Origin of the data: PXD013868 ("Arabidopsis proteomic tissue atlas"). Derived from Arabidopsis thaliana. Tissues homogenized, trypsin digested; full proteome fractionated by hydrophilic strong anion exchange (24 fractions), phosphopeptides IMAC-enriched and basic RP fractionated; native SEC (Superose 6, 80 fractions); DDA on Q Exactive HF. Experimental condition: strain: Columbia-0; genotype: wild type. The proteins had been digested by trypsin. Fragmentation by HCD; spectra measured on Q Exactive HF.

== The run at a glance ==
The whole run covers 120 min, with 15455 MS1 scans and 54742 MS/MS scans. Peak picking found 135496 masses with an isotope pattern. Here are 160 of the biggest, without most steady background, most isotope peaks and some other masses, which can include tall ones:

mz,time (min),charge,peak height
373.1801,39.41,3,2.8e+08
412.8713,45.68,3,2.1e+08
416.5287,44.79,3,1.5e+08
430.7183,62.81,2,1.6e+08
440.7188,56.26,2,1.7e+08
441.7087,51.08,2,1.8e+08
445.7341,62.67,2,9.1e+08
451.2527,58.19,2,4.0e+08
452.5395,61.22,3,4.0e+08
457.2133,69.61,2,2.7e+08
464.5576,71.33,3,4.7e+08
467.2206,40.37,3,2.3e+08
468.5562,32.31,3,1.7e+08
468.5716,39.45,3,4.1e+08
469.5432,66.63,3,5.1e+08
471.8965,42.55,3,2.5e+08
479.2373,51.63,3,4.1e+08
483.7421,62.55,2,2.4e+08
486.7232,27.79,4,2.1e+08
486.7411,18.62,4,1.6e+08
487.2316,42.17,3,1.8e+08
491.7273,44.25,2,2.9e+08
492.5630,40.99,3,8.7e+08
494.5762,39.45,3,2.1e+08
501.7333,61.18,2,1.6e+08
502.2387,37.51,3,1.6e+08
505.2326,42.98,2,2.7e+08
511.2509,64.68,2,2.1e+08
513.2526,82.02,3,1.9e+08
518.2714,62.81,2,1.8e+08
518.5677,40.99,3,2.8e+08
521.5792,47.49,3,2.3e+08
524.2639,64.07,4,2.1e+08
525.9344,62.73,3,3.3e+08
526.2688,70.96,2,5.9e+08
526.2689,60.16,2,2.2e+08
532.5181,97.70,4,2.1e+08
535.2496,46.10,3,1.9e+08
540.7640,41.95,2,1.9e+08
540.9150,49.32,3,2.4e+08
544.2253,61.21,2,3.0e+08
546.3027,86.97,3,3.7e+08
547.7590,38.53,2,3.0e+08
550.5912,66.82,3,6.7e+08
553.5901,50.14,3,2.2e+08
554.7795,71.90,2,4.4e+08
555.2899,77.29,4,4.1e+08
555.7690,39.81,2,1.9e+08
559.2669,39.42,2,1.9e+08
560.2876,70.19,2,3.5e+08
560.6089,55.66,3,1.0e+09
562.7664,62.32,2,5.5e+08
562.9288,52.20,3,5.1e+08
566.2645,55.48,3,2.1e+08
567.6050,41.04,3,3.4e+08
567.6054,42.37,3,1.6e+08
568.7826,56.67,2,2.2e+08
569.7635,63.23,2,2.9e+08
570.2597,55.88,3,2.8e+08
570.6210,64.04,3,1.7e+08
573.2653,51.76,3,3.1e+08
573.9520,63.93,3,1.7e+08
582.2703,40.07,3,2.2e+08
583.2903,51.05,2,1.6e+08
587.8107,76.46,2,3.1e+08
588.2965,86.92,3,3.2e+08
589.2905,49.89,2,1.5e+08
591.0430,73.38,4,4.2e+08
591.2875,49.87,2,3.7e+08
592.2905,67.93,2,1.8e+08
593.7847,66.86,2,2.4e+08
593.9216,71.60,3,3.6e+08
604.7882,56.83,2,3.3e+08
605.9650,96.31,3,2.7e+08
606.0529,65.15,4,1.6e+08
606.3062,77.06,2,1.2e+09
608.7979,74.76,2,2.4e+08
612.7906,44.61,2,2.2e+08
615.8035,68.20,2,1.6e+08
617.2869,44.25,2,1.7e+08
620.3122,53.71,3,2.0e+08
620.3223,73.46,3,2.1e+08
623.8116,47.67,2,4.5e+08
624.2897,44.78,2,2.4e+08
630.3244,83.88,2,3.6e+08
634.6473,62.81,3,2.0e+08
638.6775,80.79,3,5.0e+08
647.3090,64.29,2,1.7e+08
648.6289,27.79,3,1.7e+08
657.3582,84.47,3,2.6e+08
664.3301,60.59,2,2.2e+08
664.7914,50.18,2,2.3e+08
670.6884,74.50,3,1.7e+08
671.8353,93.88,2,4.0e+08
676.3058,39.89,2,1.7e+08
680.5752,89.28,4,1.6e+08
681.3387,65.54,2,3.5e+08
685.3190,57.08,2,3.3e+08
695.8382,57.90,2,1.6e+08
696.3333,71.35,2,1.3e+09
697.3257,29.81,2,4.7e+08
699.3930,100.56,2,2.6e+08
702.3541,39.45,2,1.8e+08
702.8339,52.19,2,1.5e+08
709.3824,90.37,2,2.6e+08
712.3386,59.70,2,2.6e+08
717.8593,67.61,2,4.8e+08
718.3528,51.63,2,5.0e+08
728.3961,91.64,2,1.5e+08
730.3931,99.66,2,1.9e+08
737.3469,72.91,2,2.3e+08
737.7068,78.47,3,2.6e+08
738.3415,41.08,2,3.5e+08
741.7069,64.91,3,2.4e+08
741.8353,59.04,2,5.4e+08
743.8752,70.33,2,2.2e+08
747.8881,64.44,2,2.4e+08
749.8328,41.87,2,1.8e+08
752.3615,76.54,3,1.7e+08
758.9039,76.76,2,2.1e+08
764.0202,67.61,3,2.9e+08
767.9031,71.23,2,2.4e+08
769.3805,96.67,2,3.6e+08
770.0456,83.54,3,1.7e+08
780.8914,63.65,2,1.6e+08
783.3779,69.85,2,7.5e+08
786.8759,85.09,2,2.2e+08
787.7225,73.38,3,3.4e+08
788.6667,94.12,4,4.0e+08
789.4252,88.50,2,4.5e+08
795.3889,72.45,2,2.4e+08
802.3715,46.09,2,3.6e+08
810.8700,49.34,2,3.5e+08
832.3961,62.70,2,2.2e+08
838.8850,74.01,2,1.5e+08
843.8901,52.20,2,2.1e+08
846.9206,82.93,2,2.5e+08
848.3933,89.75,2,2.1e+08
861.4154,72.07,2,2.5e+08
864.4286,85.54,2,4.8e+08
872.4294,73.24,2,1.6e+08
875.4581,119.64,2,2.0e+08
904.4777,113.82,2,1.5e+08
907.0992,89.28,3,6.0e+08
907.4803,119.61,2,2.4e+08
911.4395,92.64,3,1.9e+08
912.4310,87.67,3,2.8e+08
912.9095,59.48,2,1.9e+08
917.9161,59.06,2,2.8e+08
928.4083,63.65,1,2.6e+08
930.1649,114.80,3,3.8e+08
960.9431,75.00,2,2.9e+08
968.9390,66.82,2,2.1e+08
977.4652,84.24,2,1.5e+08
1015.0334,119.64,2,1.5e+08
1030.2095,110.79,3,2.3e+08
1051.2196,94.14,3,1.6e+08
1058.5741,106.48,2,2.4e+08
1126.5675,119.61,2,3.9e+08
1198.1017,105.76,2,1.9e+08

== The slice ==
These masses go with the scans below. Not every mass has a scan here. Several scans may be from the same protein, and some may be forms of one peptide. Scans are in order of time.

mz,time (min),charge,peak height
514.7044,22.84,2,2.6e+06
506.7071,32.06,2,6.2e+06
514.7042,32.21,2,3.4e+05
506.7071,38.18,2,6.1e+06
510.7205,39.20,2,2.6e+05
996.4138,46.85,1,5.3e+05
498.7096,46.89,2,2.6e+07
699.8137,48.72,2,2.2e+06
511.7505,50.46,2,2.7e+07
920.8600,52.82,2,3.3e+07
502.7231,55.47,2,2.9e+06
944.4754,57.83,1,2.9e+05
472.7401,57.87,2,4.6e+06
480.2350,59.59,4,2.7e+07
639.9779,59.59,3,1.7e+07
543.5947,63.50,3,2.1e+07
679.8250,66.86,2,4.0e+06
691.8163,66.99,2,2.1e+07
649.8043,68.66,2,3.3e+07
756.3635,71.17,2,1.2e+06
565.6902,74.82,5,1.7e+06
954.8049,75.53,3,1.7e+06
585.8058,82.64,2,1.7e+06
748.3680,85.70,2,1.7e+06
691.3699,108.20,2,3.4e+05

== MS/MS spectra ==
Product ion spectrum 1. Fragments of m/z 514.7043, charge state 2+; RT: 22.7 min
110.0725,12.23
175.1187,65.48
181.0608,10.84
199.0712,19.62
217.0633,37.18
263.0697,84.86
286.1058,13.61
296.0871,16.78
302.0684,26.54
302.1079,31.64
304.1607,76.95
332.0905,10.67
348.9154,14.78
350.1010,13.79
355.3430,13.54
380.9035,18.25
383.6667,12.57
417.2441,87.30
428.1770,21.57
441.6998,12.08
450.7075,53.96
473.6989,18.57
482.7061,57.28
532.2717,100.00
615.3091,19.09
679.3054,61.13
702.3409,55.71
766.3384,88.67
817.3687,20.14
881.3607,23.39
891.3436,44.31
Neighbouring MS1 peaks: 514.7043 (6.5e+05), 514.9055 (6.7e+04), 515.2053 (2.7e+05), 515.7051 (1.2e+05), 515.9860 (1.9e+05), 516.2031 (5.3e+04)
Fragment assignments: 175.1187 y1+ +R | 304.1607 y2+ +E | 417.2441 y3+ +L | 532.2717 y4+ +D | 679.3054 y5+ +M(ox) | 766.3384 y6+ +S | 881.3607 y7+ +D | 263.0697 b2+ +M(ox)D | 350.1010 b3+ +S | 615.3091 y5-CH4SO+ | 702.3409 y6-CH4SO+ | 817.3687 y7-CH4SO+ | 199.0712 b2-CH4SO+ | 332.0905 b3-H2O+ | 482.7061 precursor-CH4SO++
Call: M(ox)DSM(ox)DLER
How sure: 0.99
Protein: Elongation factor G-1, mitochondrial (MEFG1, Q9C641) (or a close relative)

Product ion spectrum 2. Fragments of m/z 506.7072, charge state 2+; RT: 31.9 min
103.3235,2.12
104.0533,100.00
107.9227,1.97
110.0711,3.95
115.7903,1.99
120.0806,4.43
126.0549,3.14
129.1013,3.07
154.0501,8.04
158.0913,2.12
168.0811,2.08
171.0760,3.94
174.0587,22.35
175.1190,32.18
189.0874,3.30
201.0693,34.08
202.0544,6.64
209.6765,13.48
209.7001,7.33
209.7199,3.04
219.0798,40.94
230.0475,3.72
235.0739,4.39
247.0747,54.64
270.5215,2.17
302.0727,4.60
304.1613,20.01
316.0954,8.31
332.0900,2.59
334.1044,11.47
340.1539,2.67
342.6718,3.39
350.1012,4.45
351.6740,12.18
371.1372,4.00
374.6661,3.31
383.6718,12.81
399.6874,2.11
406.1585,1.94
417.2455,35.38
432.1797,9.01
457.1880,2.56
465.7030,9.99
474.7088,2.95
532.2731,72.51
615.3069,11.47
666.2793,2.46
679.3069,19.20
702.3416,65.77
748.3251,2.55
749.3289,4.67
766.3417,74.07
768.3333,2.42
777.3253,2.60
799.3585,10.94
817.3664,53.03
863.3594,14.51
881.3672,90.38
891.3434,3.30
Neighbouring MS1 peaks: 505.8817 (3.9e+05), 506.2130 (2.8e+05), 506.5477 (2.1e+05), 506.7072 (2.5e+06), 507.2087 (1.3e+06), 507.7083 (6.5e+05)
Compared with scan 1, this peptide measures about 15.99 Da lighter. Recurring here: scan 1's y1+, y2+, y3+, y4+, y5+, y6+ and y7+. Shifted by that mass: scan 1's b2+ to 247.0747, b3+ to 334.1044.
Fragment assignments: 175.1190 y1+ +R | 304.1613 y2+ +E | 417.2455 y3+ +L | 532.2731 y4+ +D | 679.3069 y5+ +M(ox) | 340.1539 y5++ | 766.3417 y6+ +S | 383.6718 y6++ | 881.3672 y7+ +D | 247.0747 b2+ +MD | 334.1044 b3+ +S | 158.0913 y1-NH3+ | 615.3069 y5-CH4SO+ | 702.3416 y6-CH4SO+ | 748.3251 y6-H2O+ | 351.6740 y6-CH4SO++ | 374.6661 y6-H2O++ | 817.3664 y7-CH4SO+ | 863.3594 y7-H2O+ | 432.1797 y7-H2O++ | 316.0954 b3-H2O+ | 219.0798 a2+ | 474.7088 precursor-CH4SO++ | 235.0739 internal-SM(ox) | 332.0900 internal-DSM(ox)-H2O | 350.1012 internal-DSM(ox) | 104.0533 Imm-M
Call: MDSM(ox)DLER
How sure: 0.99
Protein: Elongation factor G-1, mitochondrial (MEFG1, Q9C641) (or a close relative)

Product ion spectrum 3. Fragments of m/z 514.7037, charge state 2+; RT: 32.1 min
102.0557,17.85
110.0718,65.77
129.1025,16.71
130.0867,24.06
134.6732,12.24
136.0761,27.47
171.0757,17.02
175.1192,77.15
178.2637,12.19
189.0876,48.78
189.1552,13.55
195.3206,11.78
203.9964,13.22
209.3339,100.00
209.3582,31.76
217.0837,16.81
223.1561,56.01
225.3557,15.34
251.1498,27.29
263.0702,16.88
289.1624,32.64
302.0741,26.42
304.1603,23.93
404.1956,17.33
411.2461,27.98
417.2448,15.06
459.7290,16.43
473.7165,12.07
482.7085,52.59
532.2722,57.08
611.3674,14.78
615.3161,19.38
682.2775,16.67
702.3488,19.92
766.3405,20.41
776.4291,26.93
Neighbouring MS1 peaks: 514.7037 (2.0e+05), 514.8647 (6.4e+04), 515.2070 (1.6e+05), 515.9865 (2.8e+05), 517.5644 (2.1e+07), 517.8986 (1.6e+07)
The same precursor as scan 1, but 9 min later. Recurring here: scan 1's b2+, y1+, y2+, y3+, y4+ and y6+.
Fragment assignments: 175.1192 y1+ +R | 304.1603 y2+ +E | 417.2448 y3+ +L | 532.2722 y4+ +D | 766.3405 y6+ +SM(ox) | 263.0702 b2+ +M(ox)D | 482.7085 precursor-CH4SO++ | 102.0557 Imm-E
Call: M(ox)DSM(ox)DLER
How sure: 0.99
Protein: Elongation factor G-1, mitochondrial (MEFG1, Q9C641) (or a close relative)

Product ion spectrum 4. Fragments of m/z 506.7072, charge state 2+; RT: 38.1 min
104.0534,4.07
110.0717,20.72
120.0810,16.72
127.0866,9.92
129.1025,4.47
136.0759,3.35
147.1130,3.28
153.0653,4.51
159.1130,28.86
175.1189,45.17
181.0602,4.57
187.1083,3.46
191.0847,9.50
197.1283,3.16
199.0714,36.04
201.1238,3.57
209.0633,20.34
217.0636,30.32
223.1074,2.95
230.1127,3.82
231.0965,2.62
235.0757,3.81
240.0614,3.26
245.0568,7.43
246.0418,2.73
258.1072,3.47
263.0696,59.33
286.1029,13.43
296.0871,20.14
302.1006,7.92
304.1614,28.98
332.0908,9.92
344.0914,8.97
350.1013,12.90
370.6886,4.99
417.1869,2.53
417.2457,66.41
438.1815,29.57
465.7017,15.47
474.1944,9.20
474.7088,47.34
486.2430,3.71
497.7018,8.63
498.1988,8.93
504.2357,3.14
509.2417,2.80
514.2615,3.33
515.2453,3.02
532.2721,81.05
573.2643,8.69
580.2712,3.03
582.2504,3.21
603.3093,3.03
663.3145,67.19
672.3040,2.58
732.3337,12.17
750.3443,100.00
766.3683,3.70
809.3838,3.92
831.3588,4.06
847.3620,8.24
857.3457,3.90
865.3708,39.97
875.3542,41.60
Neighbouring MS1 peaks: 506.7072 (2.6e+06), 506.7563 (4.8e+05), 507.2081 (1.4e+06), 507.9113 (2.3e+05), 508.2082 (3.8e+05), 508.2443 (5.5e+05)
Same precursor as scan 2, but 6 min later. A modification may sit on another residue here, which would move the fragments between the two sites. Recurring here: scan 2's y1+, y2+, y3+ and y4+.
Fragment assignments: 175.1189 y1+ +R | 304.1614 y2+ +E | 417.2457 y3+ +L | 532.2721 y4+ +D | 663.3145 y5+ +M | 750.3443 y6+ +S | 865.3708 y7+ +D | 263.0696 b2+ +M(ox)D | 350.1013 b3+ +S | 514.2615 y4-H2O+ | 515.2453 y4-NH3+ | 732.3337 y6-H2O+ | 847.3620 y7-H2O+ | 199.0714 b2-CH4SO+ | 245.0568 b2-H2O+ | 286.1029 b3-CH4SO+ | 332.0908 b3-H2O+ | 235.0757 a2+ | 474.7088 precursor-CH4SO++ | 497.7018 precursor-H2O++ | 498.1988 precursor-NH3++ | 104.0534 Imm-M
Call: M(ox)DSMDLER
How sure: 0.99
Protein: Elongation factor G-1, mitochondrial (MEFG1, Q9C641) (or a close relative)

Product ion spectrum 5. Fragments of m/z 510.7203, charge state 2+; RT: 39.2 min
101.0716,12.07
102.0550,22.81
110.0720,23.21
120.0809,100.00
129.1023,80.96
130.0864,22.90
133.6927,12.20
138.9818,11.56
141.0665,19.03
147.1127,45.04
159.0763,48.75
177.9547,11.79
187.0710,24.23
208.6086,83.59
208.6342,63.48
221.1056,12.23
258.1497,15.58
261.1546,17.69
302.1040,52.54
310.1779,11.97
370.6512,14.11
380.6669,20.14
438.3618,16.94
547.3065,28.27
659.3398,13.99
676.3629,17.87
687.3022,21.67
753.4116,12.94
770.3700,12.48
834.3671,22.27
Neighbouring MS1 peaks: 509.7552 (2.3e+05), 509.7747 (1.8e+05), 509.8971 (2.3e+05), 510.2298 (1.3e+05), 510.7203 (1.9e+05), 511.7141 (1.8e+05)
Fragment assignments: 147.1127 y1+ +K | 310.1779 y2+ +Y | 687.3022 y5+ +TM(ox)E | 834.3671 y6+ +F | 187.0710 b2+ +GE | 129.1023 y1-H2O+ | 130.0864 y1-NH3+ | 770.3700 y6-CH4SO+ | 159.0763 a2+ | 102.0550 Imm-E | 120.0809 Imm-F
Call: GEFTM(ox)EYK
How sure: 0.99
Protein: Elongation factor G-1, mitochondrial (MEFG1, Q9C641) (or a close relative)

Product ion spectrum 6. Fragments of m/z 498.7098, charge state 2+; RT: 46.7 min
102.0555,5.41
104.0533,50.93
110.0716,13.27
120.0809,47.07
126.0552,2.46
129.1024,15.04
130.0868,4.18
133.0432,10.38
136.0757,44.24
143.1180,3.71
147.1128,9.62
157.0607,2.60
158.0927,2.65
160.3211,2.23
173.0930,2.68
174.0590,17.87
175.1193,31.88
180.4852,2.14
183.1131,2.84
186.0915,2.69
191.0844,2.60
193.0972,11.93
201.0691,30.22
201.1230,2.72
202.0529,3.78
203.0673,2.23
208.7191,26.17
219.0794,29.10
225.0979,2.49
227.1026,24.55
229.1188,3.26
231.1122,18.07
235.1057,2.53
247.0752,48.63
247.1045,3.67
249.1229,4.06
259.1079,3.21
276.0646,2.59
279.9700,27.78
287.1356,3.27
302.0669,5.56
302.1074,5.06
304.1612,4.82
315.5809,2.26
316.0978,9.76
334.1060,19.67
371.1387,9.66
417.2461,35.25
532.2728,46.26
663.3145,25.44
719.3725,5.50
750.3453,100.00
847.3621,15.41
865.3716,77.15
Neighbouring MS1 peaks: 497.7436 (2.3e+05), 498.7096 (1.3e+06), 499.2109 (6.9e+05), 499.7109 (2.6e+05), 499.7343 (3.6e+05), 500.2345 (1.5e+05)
Relative to scan 2, the neutral mass is about 15.99 Da lighter. Shared peaks include that scan's b2+, b3+, y1+, y2+, y3+ and y4+. Shifted by that mass: that scan's y5+ to 663.3145, y6+ to 750.3453, y7+ to 865.3716.
Fragment assignments: 175.1193 y1+ +R | 304.1612 y2+ +E | 417.2461 y3+ +L | 532.2728 y4+ +D | 663.3145 y5+ +M | 750.3453 y6+ +S | 865.3716 y7+ +D | 247.0752 b2+ +MD | 334.1060 b3+ +S | 158.0927 y1-NH3+ | 287.1356 y2-NH3+ | 847.3621 y7-H2O+ | 316.0978 b3-H2O+ | 219.0794 a2+ | 201.1230 internal-DL-CO | 203.0673 internal-DS | 229.1188 internal-DL | 102.0555 Imm-E | 104.0533 Imm-M
Call: MDSMDLER
How sure: 0.99
Protein: Elongation factor G-1, mitochondrial (MEFG1, Q9C641) (or a close relative)

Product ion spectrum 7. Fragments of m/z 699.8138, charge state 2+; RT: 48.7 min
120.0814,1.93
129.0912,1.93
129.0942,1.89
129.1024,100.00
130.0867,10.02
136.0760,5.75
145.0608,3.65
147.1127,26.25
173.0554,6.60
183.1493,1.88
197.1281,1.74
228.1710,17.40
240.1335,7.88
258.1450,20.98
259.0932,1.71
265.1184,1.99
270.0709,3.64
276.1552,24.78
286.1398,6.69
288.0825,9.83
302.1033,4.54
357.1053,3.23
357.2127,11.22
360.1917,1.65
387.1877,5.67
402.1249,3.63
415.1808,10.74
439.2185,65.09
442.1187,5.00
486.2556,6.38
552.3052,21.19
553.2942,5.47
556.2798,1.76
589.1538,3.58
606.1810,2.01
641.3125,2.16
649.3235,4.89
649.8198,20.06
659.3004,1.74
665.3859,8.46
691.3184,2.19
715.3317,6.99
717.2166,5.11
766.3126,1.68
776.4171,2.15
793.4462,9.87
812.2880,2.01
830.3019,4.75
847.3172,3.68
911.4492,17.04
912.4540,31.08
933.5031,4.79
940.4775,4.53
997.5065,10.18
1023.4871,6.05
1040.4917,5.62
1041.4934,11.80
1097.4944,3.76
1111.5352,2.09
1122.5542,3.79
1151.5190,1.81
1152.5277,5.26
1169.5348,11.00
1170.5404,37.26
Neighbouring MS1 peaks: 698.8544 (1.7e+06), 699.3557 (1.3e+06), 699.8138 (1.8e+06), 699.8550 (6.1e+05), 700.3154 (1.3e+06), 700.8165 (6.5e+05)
Fragment assignments: 147.1127 y1+ +K | 276.1552 y2+ +E | 439.2185 y3+ +Y | 552.3052 y4+ +I | 665.3859 y5+ +L | 793.4462 y6+ +Q | 940.4775 y7+ +M(ox) | 997.5065 y8+ +G | 1111.5352 y9+ +N | 556.2798 y9++ | 173.0554 b2+ +DG | 288.0825 b3+ +D | 402.1249 b4+ +N | 606.1810 b6+ +GM(ox) | 847.3172 b8+ +QL | 129.1024 y1-H2O+ | 130.0867 y1-NH3+ | 258.1450 y2-H2O+ | 776.4171 y6-NH3+ | 933.5031 y8-CH4SO+ | 270.0709 b3-H2O+ | 442.1187 b5-NH3+ | 589.1538 b6-NH3+ | 717.2166 b7-NH3+ | 830.3019 b8-NH3+ | 145.0608 a2+ | 136.0760 Imm-Y
Call: DGDNGM(ox)QLIYEK
How sure: 0.99
Protein: Uridine/cytidine kinase UKL1, chloroplastic (UKL2, Q9LK34)
Another precursor seems to contribute: VKEEPVYFEEK (2+), giving 228.1710 b2+ | 357.2127 b3+ | 486.2556 b4+ | 715.3317 y5+ | 911.4492 y7+ | 1040.4917 y8+ | 1169.5348 y9+

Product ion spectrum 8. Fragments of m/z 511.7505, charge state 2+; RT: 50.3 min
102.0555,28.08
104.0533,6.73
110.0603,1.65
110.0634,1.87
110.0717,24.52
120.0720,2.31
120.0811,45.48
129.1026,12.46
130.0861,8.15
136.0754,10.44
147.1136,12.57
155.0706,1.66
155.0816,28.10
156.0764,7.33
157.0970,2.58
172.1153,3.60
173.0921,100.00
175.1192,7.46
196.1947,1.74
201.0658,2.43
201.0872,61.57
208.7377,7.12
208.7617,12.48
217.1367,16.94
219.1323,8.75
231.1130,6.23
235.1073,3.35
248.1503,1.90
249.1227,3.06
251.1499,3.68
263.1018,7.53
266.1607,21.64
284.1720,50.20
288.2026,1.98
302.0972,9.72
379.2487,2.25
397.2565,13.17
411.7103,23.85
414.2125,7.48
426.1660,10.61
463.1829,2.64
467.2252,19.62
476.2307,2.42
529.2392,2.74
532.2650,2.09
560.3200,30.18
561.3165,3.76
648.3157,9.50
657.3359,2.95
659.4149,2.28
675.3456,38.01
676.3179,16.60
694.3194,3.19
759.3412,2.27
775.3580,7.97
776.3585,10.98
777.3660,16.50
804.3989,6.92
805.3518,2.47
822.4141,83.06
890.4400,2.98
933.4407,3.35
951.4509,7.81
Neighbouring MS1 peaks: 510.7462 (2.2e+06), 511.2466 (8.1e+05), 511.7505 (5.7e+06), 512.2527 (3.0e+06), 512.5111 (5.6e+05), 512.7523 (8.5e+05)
Fragment assignments: 147.1136 y1+ +K | 284.1720 y2+ +H | 397.2565 y3+ +L | 560.3200 y4+ +Y | 675.3456 y5+ +D | 822.4141 y6+ +F | 411.7103 y6++ | 951.4509 y7+ +E | 476.2307 y7++ | 201.0872 b2+ +AE | 463.1829 b4+ +FD | 129.1026 y1-H2O+ | 130.0861 y1-NH3+ | 266.1607 y2-H2O+ | 379.2487 y3-H2O+ | 657.3359 y5-H2O+ | 804.3989 y6-H2O+ | 933.4407 y7-H2O+ | 467.2252 y7-H2O++ | 173.0921 a2+ | 235.1073 internal-FD-CO | 251.1499 internal-LH | 263.1018 internal-FD | 414.2125 internal-YLH | 426.1660 internal-FDY | 529.2392 internal-DYLH | 102.0555 Imm-E | 110.0717 Imm-H | 120.0811 Imm-F | 136.0754 Imm-Y
Call: AEFDYLHK
How sure: 0.99
Protein: Elongation factor G-1, mitochondrial (MEFG1, Q9C641) (or a close relative)

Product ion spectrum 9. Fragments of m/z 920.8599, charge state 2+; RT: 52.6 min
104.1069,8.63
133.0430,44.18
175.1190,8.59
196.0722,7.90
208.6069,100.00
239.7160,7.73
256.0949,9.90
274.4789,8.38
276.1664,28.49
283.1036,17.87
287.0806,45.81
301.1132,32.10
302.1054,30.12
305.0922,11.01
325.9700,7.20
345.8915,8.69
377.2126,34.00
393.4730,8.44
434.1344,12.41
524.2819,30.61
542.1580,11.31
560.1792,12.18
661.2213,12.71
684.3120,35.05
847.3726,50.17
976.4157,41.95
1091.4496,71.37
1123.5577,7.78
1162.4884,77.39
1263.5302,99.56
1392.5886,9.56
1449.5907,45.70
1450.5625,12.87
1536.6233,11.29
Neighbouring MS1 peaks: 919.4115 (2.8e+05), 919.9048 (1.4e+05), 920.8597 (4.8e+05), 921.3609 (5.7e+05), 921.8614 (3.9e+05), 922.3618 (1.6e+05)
Fragment assignments: 175.1190 y1+ +R | 276.1664 y2+ +T | 377.2126 y3+ +T | 524.2819 y4+ +F | 684.3120 y5+ +C(cam) | 847.3726 y6+ +Y | 976.4157 y7+ +E | 1091.4496 y8+ +D | 1162.4884 y9+ +A | 1263.5302 y10+ +T | 1392.5886 y11+ +E | 1449.5907 y12+ +G | 1536.6233 y13+ +S | 305.0922 b3+ +GSC(cam) | 287.0806 b3-H2O+ | 560.1792 b6-H2O+ | 661.2213 b7-H2O+ | 434.1344 internal-C(cam)SGE | 133.0430 Imm-C(cam)
Call: GSC(cam)SGETADEYC(cam)FTTR
How sure: 0.99
Protein: ER membrane protein complex subunit 1 (AT9943_LOCUS18901, A0A7G2FBW7)

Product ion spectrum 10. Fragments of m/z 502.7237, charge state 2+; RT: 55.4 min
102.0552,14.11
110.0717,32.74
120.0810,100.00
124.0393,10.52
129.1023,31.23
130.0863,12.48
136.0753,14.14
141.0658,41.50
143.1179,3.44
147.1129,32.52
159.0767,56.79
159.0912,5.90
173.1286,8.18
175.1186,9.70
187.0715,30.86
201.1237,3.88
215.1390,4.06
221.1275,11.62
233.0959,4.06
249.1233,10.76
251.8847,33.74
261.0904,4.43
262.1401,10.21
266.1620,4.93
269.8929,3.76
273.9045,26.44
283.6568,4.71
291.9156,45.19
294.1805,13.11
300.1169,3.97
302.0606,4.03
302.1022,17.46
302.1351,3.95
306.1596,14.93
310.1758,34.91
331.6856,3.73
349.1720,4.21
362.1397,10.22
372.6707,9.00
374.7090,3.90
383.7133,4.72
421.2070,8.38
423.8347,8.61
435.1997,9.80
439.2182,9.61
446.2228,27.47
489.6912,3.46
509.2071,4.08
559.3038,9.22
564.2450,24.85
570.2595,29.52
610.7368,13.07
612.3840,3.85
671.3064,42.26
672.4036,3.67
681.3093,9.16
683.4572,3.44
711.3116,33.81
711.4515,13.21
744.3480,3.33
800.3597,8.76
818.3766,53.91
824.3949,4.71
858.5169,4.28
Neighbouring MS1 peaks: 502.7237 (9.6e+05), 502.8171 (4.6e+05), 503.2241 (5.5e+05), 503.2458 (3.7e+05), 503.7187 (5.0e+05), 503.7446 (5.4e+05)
Compared with scan 5, this peptide measures about 15.99 Da lighter. Shared peaks include that scan's b2+, y1+ and y2+. Shifted by that mass: that scan's y5+ to 671.3064, y6+ to 818.3766.
Fragment assignments: 147.1129 y1+ +K | 310.1758 y2+ +Y | 439.2182 y3+ +E | 570.2595 y4+ +M | 671.3064 y5+ +T | 818.3766 y6+ +F | 187.0715 b2+ +GE | 129.1023 y1-H2O+ | 130.0863 y1-NH3+ | 421.2070 y3-H2O+ | 800.3597 y6-H2O+ | 159.0767 a2+ | 221.1275 internal-FT-CO | 233.0959 internal-TM | 249.1233 internal-FT | 261.0904 internal-ME | 362.1397 internal-TME | 509.2071 internal-EFTM | 102.0552 Imm-E | 120.0810 Imm-F | 136.0753 Imm-Y
Call: GEFTMEYK
How sure: 0.99
Protein: Elongation factor G-1, mitochondrial (MEFG1, Q9C641) (or a close relative)

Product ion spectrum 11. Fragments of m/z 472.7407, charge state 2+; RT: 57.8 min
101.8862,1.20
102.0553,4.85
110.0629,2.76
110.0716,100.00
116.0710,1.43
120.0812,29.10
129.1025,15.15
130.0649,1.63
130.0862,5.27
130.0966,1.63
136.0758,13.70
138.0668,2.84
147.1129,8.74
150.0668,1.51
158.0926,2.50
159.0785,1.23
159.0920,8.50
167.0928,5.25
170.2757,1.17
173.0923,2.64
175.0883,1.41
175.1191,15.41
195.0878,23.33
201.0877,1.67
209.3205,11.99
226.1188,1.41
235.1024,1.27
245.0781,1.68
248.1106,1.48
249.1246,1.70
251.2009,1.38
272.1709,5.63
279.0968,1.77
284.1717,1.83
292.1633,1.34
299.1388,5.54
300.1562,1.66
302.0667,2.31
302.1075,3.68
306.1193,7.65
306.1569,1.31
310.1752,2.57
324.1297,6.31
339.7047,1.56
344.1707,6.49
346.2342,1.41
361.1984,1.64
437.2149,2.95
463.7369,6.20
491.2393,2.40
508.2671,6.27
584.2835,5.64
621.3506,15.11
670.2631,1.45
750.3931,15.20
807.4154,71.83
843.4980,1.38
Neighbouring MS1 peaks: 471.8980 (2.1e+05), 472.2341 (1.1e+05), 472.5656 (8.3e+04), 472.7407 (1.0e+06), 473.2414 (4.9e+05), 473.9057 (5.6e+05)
Fragment assignments: 175.1191 y1+ +R | 361.1984 y2+ +W | 508.2671 y3+ +F | 621.3506 y4+ +I | 750.3931 y5+ +E | 807.4154 y6+ +G | 195.0878 b2+ +HG | 324.1297 b3+ +E | 437.2149 b4+ +I | 584.2835 b5+ +F | 158.0926 y1-NH3+ | 344.1707 y2-NH3+ | 491.2393 y3-NH3+ | 306.1193 b3-H2O+ | 167.0928 a2+ | 463.7369 precursor-H2O++ | 300.1562 internal-GEI | 102.0553 Imm-E | 110.0716 Imm-H | 120.0812 Imm-F | 159.0920 Imm-W
Call: HGEIFWR
How sure: 0.99
Protein: ER membrane protein complex subunit 1 (AT9943_LOCUS18901, A0A7G2FBW7)

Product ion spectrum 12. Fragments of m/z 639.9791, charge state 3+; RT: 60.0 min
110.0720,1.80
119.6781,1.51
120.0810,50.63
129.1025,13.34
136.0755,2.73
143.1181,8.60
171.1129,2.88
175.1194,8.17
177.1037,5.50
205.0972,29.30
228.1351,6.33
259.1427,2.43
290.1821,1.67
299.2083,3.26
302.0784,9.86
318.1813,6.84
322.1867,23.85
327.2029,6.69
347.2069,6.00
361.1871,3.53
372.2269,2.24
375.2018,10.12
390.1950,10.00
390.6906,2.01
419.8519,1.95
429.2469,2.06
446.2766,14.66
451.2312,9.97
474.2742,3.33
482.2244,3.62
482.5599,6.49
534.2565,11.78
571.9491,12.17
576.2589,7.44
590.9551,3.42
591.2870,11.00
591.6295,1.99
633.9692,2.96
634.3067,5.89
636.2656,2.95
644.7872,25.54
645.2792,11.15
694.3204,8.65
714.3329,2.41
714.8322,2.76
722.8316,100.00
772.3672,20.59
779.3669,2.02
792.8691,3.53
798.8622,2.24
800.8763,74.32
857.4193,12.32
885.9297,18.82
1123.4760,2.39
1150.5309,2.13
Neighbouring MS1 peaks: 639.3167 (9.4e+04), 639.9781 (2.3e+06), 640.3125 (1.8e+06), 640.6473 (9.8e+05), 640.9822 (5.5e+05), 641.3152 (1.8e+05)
Fragment assignments: 175.1194 y1+ +R | 322.1867 y2+ +F | 451.2312 y3+ +E | 390.1950 y6++ +GRD | 576.2589 y9++ +NEE | 644.7872 y10++ +H | 694.3204 y11++ +V | 722.8316 y12++ +G | 772.3672 y13++ +V | 800.8763 y14++ +G | 534.2565 y14+++ | 857.4193 y15++ +L | 571.9491 y15+++ | 885.9297 y16++ +G | 590.9551 y16+++ | 205.0972 b2+ +FG | 318.1813 b3+ +L | 375.2018 b4+ +G | 474.2742 b5+ +V | 177.1037 a2+ | 290.1821 a3+ | 347.2069 a4+ | 446.2766 a5+ | 633.9692 precursor-H2O+++ | 634.3067 precursor-NH3+++ | 143.1181 internal-GL-CO | 171.1129 internal-GL | 228.1351 internal-GLG | 327.2029 internal-GLGV | 110.0720 Imm-H | 120.0810 Imm-F
Call: FGLGVGVHNEEGRDEFR
How sure: 0.99
Protein: Nitrilase 2 (NIT2, P32962)

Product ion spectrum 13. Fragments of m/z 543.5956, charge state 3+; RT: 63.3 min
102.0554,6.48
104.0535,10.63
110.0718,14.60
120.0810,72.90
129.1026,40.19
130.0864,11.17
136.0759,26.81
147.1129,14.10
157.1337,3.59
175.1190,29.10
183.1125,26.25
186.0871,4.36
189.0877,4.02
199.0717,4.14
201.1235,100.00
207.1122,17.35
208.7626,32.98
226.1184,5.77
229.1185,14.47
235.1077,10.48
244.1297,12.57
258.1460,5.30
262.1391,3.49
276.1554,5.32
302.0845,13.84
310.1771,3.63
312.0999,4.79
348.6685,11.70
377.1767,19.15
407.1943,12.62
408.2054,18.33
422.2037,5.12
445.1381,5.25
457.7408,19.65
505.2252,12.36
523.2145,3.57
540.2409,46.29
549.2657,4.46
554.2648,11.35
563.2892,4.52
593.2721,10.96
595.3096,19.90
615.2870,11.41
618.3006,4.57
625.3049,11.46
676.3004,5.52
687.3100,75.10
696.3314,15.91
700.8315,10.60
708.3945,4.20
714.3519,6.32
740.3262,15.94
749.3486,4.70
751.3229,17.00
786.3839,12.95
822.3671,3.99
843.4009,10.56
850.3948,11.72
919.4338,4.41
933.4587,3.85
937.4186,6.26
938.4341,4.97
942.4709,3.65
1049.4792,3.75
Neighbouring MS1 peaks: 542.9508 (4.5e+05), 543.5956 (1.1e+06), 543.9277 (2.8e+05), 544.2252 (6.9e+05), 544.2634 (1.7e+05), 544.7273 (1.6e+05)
Fragment assignments: 175.1190 y1+ +R | 377.1767 y3+ +SD | 540.2409 y4+ +Y | 687.3100 y5+ +F | 786.3839 y6+ +V | 933.4587 y7+ +F | 593.2721 y9++ +HD | 700.8315 y11++ +SK | 229.1185 b2+ +DI | 696.3314 b6+ | 348.6685 b6++ | 843.4009 b7+ +F | 422.2037 b7++ | 942.4709 b8+ +V | 523.2145 y4-NH3+ | 563.2892 b5-H2O+ | 201.1235 a2+ | 110.0718 Imm-H | 120.0810 Imm-F | 136.0759 Imm-Y
Call: DISKHDFVFYSDR
How sure: 0.99
Protein: Uridine/cytidine kinase UKL1, chloroplastic (UKL2, Q9LK34) (or a close relative)
Another precursor seems to contribute: ESMDAFMEK (2+), giving 147.1129 y1+ | 276.1554 y2+ | 407.1943 y3+ | 554.2648 y4+ | 625.3049 y5+ | 740.3262 y6+

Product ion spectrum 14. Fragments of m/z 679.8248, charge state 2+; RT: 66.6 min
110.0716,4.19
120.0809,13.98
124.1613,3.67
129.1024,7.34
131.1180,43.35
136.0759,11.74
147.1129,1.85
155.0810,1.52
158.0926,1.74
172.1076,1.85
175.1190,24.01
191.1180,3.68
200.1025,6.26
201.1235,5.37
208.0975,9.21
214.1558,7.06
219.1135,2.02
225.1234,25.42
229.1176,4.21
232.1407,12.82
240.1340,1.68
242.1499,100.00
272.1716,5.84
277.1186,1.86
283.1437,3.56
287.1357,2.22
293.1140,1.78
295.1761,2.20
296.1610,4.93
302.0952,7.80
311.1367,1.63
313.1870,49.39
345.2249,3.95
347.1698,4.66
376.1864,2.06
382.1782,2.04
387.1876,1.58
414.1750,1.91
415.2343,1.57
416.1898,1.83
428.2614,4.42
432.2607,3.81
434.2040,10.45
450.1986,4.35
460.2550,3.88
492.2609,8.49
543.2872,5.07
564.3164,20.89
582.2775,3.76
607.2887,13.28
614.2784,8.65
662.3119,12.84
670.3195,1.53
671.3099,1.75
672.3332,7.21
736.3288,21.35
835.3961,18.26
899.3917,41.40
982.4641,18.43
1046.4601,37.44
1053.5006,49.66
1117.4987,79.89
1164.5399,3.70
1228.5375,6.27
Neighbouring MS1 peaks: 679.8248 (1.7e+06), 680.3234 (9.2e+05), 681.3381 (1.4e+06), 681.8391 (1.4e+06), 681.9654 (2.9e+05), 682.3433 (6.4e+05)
Fragment assignments: 175.1190 y1+ +R | 232.1407 y2+ +G | 345.2249 y3+ +I | 492.2609 y4+ +M(ox) | 607.2887 y5+ +D | 736.3288 y6+ +E | 899.3917 y7+ +Y | 450.1986 y7++ | 1046.4601 y8+ +F | 1117.4987 y9+ +A | 242.1499 b2+ +LQ | 313.1870 b3+ +A | 460.2550 b4+ +F | 158.0926 y1-NH3+ | 428.2614 y4-CH4SO+ | 543.2872 y5-CH4SO+ | 672.3332 y6-CH4SO+ | 835.3961 y7-CH4SO+ | 982.4641 y8-CH4SO+ | 1053.5006 y9-CH4SO+ | 1228.5375 y10-NH3+ | 614.2784 y10-H2O++ | 225.1234 b2-NH3+ | 295.1761 b3-H2O+ | 296.1610 b3-NH3+ | 214.1558 a2+ | 432.2607 a4+ | 671.3099 precursor-NH3++ | 172.1076 internal-QA-CO | 191.1180 internal-AF-CO | 200.1025 internal-QA | 219.1135 internal-AF | 283.1437 internal-FY-CO | 293.1140 internal-YE | 311.1367 internal-FY | 347.1698 internal-QAF | 382.1782 internal-AFY | 120.0809 Imm-F | 136.0759 Imm-Y
Call: LQAFYEDM(ox)IGR
How sure: 0.99
Protein: Regulator of chromosome condensation (RCC1) family protein (C24_LOCUS21845, A0A5S9Y3Q2)

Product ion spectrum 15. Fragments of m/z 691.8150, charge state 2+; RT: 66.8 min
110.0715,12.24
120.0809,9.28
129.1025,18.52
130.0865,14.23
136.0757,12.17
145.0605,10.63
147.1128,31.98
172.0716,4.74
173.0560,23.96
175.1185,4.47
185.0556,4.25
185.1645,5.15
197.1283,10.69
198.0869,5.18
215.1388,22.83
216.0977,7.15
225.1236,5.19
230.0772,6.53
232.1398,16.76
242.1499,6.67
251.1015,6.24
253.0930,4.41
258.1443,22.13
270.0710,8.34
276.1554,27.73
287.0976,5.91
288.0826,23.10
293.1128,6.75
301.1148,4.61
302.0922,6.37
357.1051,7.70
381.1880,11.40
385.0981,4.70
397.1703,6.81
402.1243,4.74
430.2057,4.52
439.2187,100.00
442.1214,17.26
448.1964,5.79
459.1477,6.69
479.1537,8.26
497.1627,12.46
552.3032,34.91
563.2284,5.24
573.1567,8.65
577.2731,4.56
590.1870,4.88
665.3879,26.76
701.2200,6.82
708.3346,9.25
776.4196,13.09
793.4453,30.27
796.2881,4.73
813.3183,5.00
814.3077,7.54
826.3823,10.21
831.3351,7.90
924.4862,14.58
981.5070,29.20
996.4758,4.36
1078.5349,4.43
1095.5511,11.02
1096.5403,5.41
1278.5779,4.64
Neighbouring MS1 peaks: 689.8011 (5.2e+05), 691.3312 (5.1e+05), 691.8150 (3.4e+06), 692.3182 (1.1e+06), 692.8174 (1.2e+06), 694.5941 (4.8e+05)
Compared with scan 7, the neutral mass is about 16.00 Da lighter. Recurring here: that scan's b3+, b4+, y1+, y2+, y3+, y4+, y5+ and y6+. Shifted by that mass: that scan's b6+ to 590.1870, b8+ to 831.3351, y7+ to 924.4862, y8+ to 981.5070, y9+ to 1095.5511.
Fragment assignments: 147.1128 y1+ +K | 276.1554 y2+ +E | 439.2187 y3+ +Y | 552.3032 y4+ +I | 665.3879 y5+ +L | 793.4453 y6+ +Q | 924.4862 y7+ +M | 981.5070 y8+ +G | 1095.5511 y9+ +N | 173.0560 b2+ +DG | 288.0826 b3+ +D | 402.1243 b4+ +N | 459.1477 b5+ +G | 590.1870 b6+ +M | 831.3351 b8+ +QL | 129.1025 y1-H2O+ | 130.0865 y1-NH3+ | 258.1443 y2-H2O+ | 776.4196 y6-NH3+ | 270.0710 b3-H2O+ | 385.0981 b4-NH3+ | 442.1214 b5-NH3+ | 573.1567 b6-NH3+ | 701.2200 b7-NH3+ | 813.3183 b8-H2O+ | 814.3077 b8-NH3+ | 145.0605 a2+ | 172.0716 internal-NG | 230.0772 internal-DN | 242.1499 internal-QL | 287.0976 internal-GDN | 293.1128 internal-YE | 136.0757 Imm-Y
Call: DGDNGMQLIYEK
How sure: 0.99
Protein: Uridine/cytidine kinase UKL1, chloroplastic (UKL2, Q9LK34)

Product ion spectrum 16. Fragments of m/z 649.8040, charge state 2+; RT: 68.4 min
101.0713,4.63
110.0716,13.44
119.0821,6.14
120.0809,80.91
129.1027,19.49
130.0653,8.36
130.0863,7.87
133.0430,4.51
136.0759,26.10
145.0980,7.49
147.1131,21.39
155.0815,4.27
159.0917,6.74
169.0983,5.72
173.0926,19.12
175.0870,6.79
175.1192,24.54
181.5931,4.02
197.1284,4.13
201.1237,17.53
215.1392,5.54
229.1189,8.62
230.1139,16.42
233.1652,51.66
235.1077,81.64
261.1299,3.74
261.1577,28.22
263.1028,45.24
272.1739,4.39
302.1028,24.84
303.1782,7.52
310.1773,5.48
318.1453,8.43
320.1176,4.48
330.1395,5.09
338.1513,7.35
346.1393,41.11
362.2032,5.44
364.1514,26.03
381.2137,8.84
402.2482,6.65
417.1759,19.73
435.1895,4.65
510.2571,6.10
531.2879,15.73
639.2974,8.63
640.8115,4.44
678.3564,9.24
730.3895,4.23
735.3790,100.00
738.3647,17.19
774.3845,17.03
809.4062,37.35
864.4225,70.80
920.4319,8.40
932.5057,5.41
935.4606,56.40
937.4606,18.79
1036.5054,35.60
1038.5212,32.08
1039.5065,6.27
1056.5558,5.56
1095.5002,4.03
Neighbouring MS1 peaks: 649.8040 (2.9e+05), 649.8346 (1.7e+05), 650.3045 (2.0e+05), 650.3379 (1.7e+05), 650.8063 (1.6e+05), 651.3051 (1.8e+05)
Fragment assignments: 175.1192 y1+ +R | 303.1782 y2+ +Q | 402.2482 y3+ +V | 531.2879 y4+ +E | 678.3564 y5+ +F | 735.3790 y6+ +G | 864.4225 y7+ +E | 935.4606 y8+ +A | 1036.5054 y9+ +T | 263.1028 b2+ +DF | 364.1514 b3+ +T | 435.1895 b4+ +A | 346.1393 b3-H2O+ | 417.1759 b4-H2O+ | 235.1077 a2+ | 145.0980 internal-TA-CO | 155.0815 internal-TA-H2O | 173.0926 internal-TA | 201.1237 internal-EV-CO | 229.1189 internal-EV | 101.0713 Imm-Q | 120.0809 Imm-F
Call: DFTAEGFEVQR
How sure: 0.99
Protein: ER membrane protein complex subunit 1 (AT9943_LOCUS18901, A0A7G2FBW7)
Another precursor seems to contribute: FLTQAVEEAYK (2+), giving 147.1131 y1+ | 261.1577 b2+ | 310.1773 y2+ | 381.2137 y3+ | 510.2571 y4+ | 639.2974 y5+ | 738.3647 y6+ | 809.4062 y7+ | 937.4606 y8+

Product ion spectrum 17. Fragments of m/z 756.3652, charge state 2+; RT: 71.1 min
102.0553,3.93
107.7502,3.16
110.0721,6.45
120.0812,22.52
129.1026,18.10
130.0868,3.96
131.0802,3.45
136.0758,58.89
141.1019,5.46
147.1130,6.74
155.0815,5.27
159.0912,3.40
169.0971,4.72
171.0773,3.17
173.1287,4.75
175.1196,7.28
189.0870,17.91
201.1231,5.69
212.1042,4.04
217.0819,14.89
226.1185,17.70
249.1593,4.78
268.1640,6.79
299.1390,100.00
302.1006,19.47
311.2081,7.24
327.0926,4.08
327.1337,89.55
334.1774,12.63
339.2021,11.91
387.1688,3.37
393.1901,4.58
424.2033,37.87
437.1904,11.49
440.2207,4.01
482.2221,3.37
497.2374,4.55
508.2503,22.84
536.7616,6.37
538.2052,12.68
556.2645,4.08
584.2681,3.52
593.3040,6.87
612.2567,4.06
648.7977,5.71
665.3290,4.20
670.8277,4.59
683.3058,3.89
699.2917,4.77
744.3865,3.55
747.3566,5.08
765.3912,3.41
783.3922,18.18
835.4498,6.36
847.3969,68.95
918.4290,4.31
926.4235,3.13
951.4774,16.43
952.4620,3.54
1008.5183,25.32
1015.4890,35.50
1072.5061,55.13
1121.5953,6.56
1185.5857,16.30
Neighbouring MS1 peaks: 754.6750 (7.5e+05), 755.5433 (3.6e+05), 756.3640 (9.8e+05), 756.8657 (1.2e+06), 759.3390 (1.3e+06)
Fragment assignments: 175.1196 y1+ +R | 393.1901 y3+ +M(ox)A | 847.3969 y7+ | 424.2033 y7++ | 918.4290 y8+ +A | 1015.4890 y9+ +P | 508.2503 y9++ | 1072.5061 y10+ +G | 536.7616 y10++ | 1185.5857 y11+ +L | 593.3040 y11++ | 327.1337 b2+ +YY | 440.2207 b3+ +L | 497.2374 b4+ +G | 665.3290 b6+ +PA | 1121.5953 y11-CH4SO+ | 299.1390 a2+ | 747.3566 precursor-H2O++ | 141.1019 internal-PA-CO | 155.0815 internal-GP | 169.0971 internal-PA | 226.1185 internal-GPA | 268.1640 internal-LGP | 334.1774 internal-YLG | 339.2021 internal-LGPA | 102.0553 Imm-E | 136.0758 Imm-Y
Call: YYLGPAPLEDM(ox)AR
How sure: 0.99
Protein: Gamma-glutamylcyclotransferase 2-2 (GGCT2;2, Q84MC1)

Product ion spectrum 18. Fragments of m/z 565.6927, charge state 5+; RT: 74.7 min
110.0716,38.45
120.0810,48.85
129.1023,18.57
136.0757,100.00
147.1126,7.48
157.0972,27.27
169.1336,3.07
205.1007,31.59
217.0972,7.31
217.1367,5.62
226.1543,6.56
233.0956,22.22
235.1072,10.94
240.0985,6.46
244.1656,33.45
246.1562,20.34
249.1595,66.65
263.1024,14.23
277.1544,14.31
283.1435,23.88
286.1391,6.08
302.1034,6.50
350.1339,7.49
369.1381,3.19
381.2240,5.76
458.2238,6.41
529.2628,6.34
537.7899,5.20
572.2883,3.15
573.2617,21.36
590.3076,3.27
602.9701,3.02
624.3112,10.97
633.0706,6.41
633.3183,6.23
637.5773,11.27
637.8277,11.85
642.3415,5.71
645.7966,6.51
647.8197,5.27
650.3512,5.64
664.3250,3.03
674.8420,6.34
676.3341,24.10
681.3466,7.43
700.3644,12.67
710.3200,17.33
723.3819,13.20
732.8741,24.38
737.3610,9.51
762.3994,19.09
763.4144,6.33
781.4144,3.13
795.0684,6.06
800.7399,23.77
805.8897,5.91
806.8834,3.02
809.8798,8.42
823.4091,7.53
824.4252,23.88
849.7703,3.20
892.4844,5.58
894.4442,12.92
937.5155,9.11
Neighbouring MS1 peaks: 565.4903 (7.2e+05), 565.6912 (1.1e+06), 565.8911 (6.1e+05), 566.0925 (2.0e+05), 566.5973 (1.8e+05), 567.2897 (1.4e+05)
Fragment assignments: 147.1126 y1+ +K | 244.1656 y2+ +P | 381.2240 y3+ +H | 624.3112 y5+ +NE | 723.3819 y6+ +V | 824.4252 y7+ +T | 937.5155 y8+ +L | 537.7899 y9++ +H | 700.3644 y18+++ | 762.3994 y20+++ +SV | 800.7399 y21+++ +D | 849.7703 y22+++ +F | 277.1544 b2+ +LY | 129.1023 y1-H2O+ | 226.1543 y2-H2O+ | 809.8798 b14-H2O++ | 249.1595 a2+ | 157.0972 internal-VG | 235.1072 internal-FD-CO | 263.1024 internal-FD | 350.1339 internal-FDS | 110.0716 Imm-H | 120.0810 Imm-F | 136.0757 Imm-Y
Call: LYFDSVGHYSRPDVLHLTVNEHPK selected as M+1
How sure: 0.99
Protein: Nitrilase 2 (NIT2, P32962)

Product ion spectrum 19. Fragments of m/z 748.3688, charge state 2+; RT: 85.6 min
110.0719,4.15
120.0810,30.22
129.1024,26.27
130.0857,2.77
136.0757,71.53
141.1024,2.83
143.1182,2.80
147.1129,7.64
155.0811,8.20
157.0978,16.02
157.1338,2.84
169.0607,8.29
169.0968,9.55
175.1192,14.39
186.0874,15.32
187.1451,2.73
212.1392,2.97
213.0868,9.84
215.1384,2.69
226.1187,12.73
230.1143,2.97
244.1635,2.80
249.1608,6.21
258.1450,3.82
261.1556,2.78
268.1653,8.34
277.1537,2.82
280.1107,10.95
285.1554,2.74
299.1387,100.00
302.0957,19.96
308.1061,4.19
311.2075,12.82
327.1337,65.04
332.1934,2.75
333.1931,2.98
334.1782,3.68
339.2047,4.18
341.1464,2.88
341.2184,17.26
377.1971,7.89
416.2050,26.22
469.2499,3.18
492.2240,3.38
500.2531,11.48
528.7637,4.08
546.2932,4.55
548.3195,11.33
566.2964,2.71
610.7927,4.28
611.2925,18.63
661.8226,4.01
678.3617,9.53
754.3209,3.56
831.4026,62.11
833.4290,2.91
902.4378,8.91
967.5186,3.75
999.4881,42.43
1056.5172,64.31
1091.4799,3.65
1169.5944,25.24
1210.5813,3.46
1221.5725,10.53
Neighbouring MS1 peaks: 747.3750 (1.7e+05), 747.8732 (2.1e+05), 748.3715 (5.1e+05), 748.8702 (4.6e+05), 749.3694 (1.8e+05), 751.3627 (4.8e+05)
Relative to scan 17, the neutral mass is about 15.99 Da lighter. Recurring here: scan 17's b2+ and y1+. Shifted by that mass, divided by the ion's charge: scan 17's y3+ to 377.1971, y7+ to 831.4026, y7++ to 416.2050, y8+ to 902.4378, y9+ to 999.4881.
Fragment assignments: 175.1192 y1+ +R | 377.1971 y3+ +MA | 492.2240 y4+ +D | 831.4026 y7+ +PLE | 416.2050 y7++ | 902.4378 y8+ +A | 999.4881 y9+ +P | 500.2531 y9++ | 1056.5172 y10+ +G | 528.7637 y10++ | 1169.5944 y11+ +L | 327.1337 b2+ +YY | 299.1387 a2+ | 141.1024 internal-PA-CO | 155.0811 internal-GP | 169.0968 internal-PA | 226.1187 internal-GPA | 249.1608 internal-YL-CO | 268.1653 internal-LGP | 277.1537 internal-YL | 334.1782 internal-YLG | 339.2047 internal-LGPA | 136.0757 Imm-Y
Call: YYLGPAPLEDMAR
How sure: 0.99
Protein: Gamma-glutamylcyclotransferase 2-2 (GGCT2;2, Q84MC1)

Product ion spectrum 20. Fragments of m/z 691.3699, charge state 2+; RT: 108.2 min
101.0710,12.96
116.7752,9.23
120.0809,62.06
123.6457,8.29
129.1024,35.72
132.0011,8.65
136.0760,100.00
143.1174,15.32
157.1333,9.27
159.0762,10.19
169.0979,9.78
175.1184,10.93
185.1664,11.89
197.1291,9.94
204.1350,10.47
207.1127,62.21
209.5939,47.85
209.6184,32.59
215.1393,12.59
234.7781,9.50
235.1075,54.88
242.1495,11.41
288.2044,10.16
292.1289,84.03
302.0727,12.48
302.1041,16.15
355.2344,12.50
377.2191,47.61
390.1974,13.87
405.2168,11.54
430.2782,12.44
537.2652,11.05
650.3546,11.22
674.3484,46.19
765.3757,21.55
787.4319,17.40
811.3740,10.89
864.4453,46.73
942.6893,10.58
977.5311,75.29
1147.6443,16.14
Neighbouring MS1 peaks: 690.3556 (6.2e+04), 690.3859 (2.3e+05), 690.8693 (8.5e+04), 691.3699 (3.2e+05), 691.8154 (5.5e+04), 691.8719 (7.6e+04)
Fragment assignments: 204.1350 y2+ +GK | 390.1974 y4+ +AD | 537.2652 y5+ +F | 650.3546 y6+ +L | 765.3757 y7+ +D | 864.4453 y8+ +V | 977.5311 y9+ +I | 1147.6443 y11+ +GI | 235.1075 b2+ +YA | 292.1289 b3+ +G | 405.2168 b4+ +I | 129.1024 y1-H2O+ | 207.1127 a2+ | 377.2191 a4+ | 242.1495 internal-AGI | 355.2344 internal-AGII | 120.0809 Imm-F | 136.0760 Imm-Y
Call: YAGIIVDLFADGK
How sure: 0.99
Protein: hypothetical protein (AT9943_LOCUS21293, A0A7G2FDM0)

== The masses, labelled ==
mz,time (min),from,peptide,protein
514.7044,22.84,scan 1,M(ox)DSM(ox)DLER,MEFG1 (or a close relative)
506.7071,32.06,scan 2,MDSM(ox)DLER,MEFG1 (or a close relative)
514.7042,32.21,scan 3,M(ox)DSM(ox)DLER,MEFG1 (or a close relative)
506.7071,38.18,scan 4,M(ox)DSMDLER,MEFG1 (or a close relative)
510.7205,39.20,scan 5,GEFTM(ox)EYK,MEFG1 (or a close relative)
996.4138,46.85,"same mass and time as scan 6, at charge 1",MDSMDLER,MEFG1 (or a close relative)
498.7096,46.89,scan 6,MDSMDLER,MEFG1 (or a close relative)
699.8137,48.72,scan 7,DGDNGM(ox)QLIYEK,UKL2
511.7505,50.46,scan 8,AEFDYLHK,MEFG1 (or a close relative)
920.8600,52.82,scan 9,GSC(cam)SGETADEYC(cam)FTTR,ER membrane protein complex subunit 1 (A0A7G2FBW7)
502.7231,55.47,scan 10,GEFTMEYK,MEFG1 (or a close relative)
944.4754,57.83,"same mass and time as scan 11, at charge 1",HGEIFWR,ER membrane protein complex subunit 1 (A0A7G2FBW7)
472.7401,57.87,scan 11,HGEIFWR,ER membrane protein complex subunit 1 (A0A7G2FBW7)
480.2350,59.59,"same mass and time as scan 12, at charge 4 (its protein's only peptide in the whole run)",FGLGVGVHNEEGRDEFR,NIT2 (rests on one peptide)
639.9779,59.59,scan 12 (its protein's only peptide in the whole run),FGLGVGVHNEEGRDEFR,NIT2 (rests on one peptide)
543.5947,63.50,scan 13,DISKHDFVFYSDR,UKL2 (or a close relative)
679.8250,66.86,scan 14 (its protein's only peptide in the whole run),LQAFYEDM(ox)IGR,Regulator of chromosome condensation (RCC1) family protein (A0A5S9Y3Q2) (rests on one peptide)
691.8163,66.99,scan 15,DGDNGMQLIYEK,UKL2
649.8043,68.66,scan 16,DFTAEGFEVQR,ER membrane protein complex subunit 1 (A0A7G2FBW7)
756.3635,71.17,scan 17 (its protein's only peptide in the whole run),YYLGPAPLEDM(ox)AR,GGCT2;2 (rests on one peptide)
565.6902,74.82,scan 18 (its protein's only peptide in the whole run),LYFDSVGHYSRPDVLHLTVNEHPK selected as M+1,NIT2 (rests on one peptide)
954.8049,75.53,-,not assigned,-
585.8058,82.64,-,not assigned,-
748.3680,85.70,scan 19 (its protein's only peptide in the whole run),YYLGPAPLEDMAR,GGCT2;2 (rests on one peptide)
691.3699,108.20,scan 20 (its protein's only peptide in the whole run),YAGIIVDLFADGK,hypothetical protein (A0A7G2FDM0) (rests on one peptide)

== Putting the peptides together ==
- Scans 1, 2, 3, 4, 5, 6, 8 and 10: 3 peptides of Elongation factor G-1, mitochondrial (MEFG1, Q9C641). These scans cover residues 108-115, 545-552 and 723-730 of its 754 residues. Each could also come from a close relative.
- Scans 7, 13 and 15: 2 peptides of Uridine/cytidine kinase UKL1, chloroplastic (UKL2, Q9LK34). These scans cover residues 295-307 and 377-388 of its 483 residues. 1 of the peptides could also come from a close relative.
- Scans 9, 11 and 16: 3 peptides of ER membrane protein complex subunit 1 (AT9943_LOCUS18901, A0A7G2FBW7). These scans cover residues 622-628, 721-731 and 1199-1214 of its 1533 residues.
- Scans 12 and 18: 2 peptides of Nitrilase 2 (NIT2, P32962). These scans cover residues 70-86 and 298-321 of its 339 residues.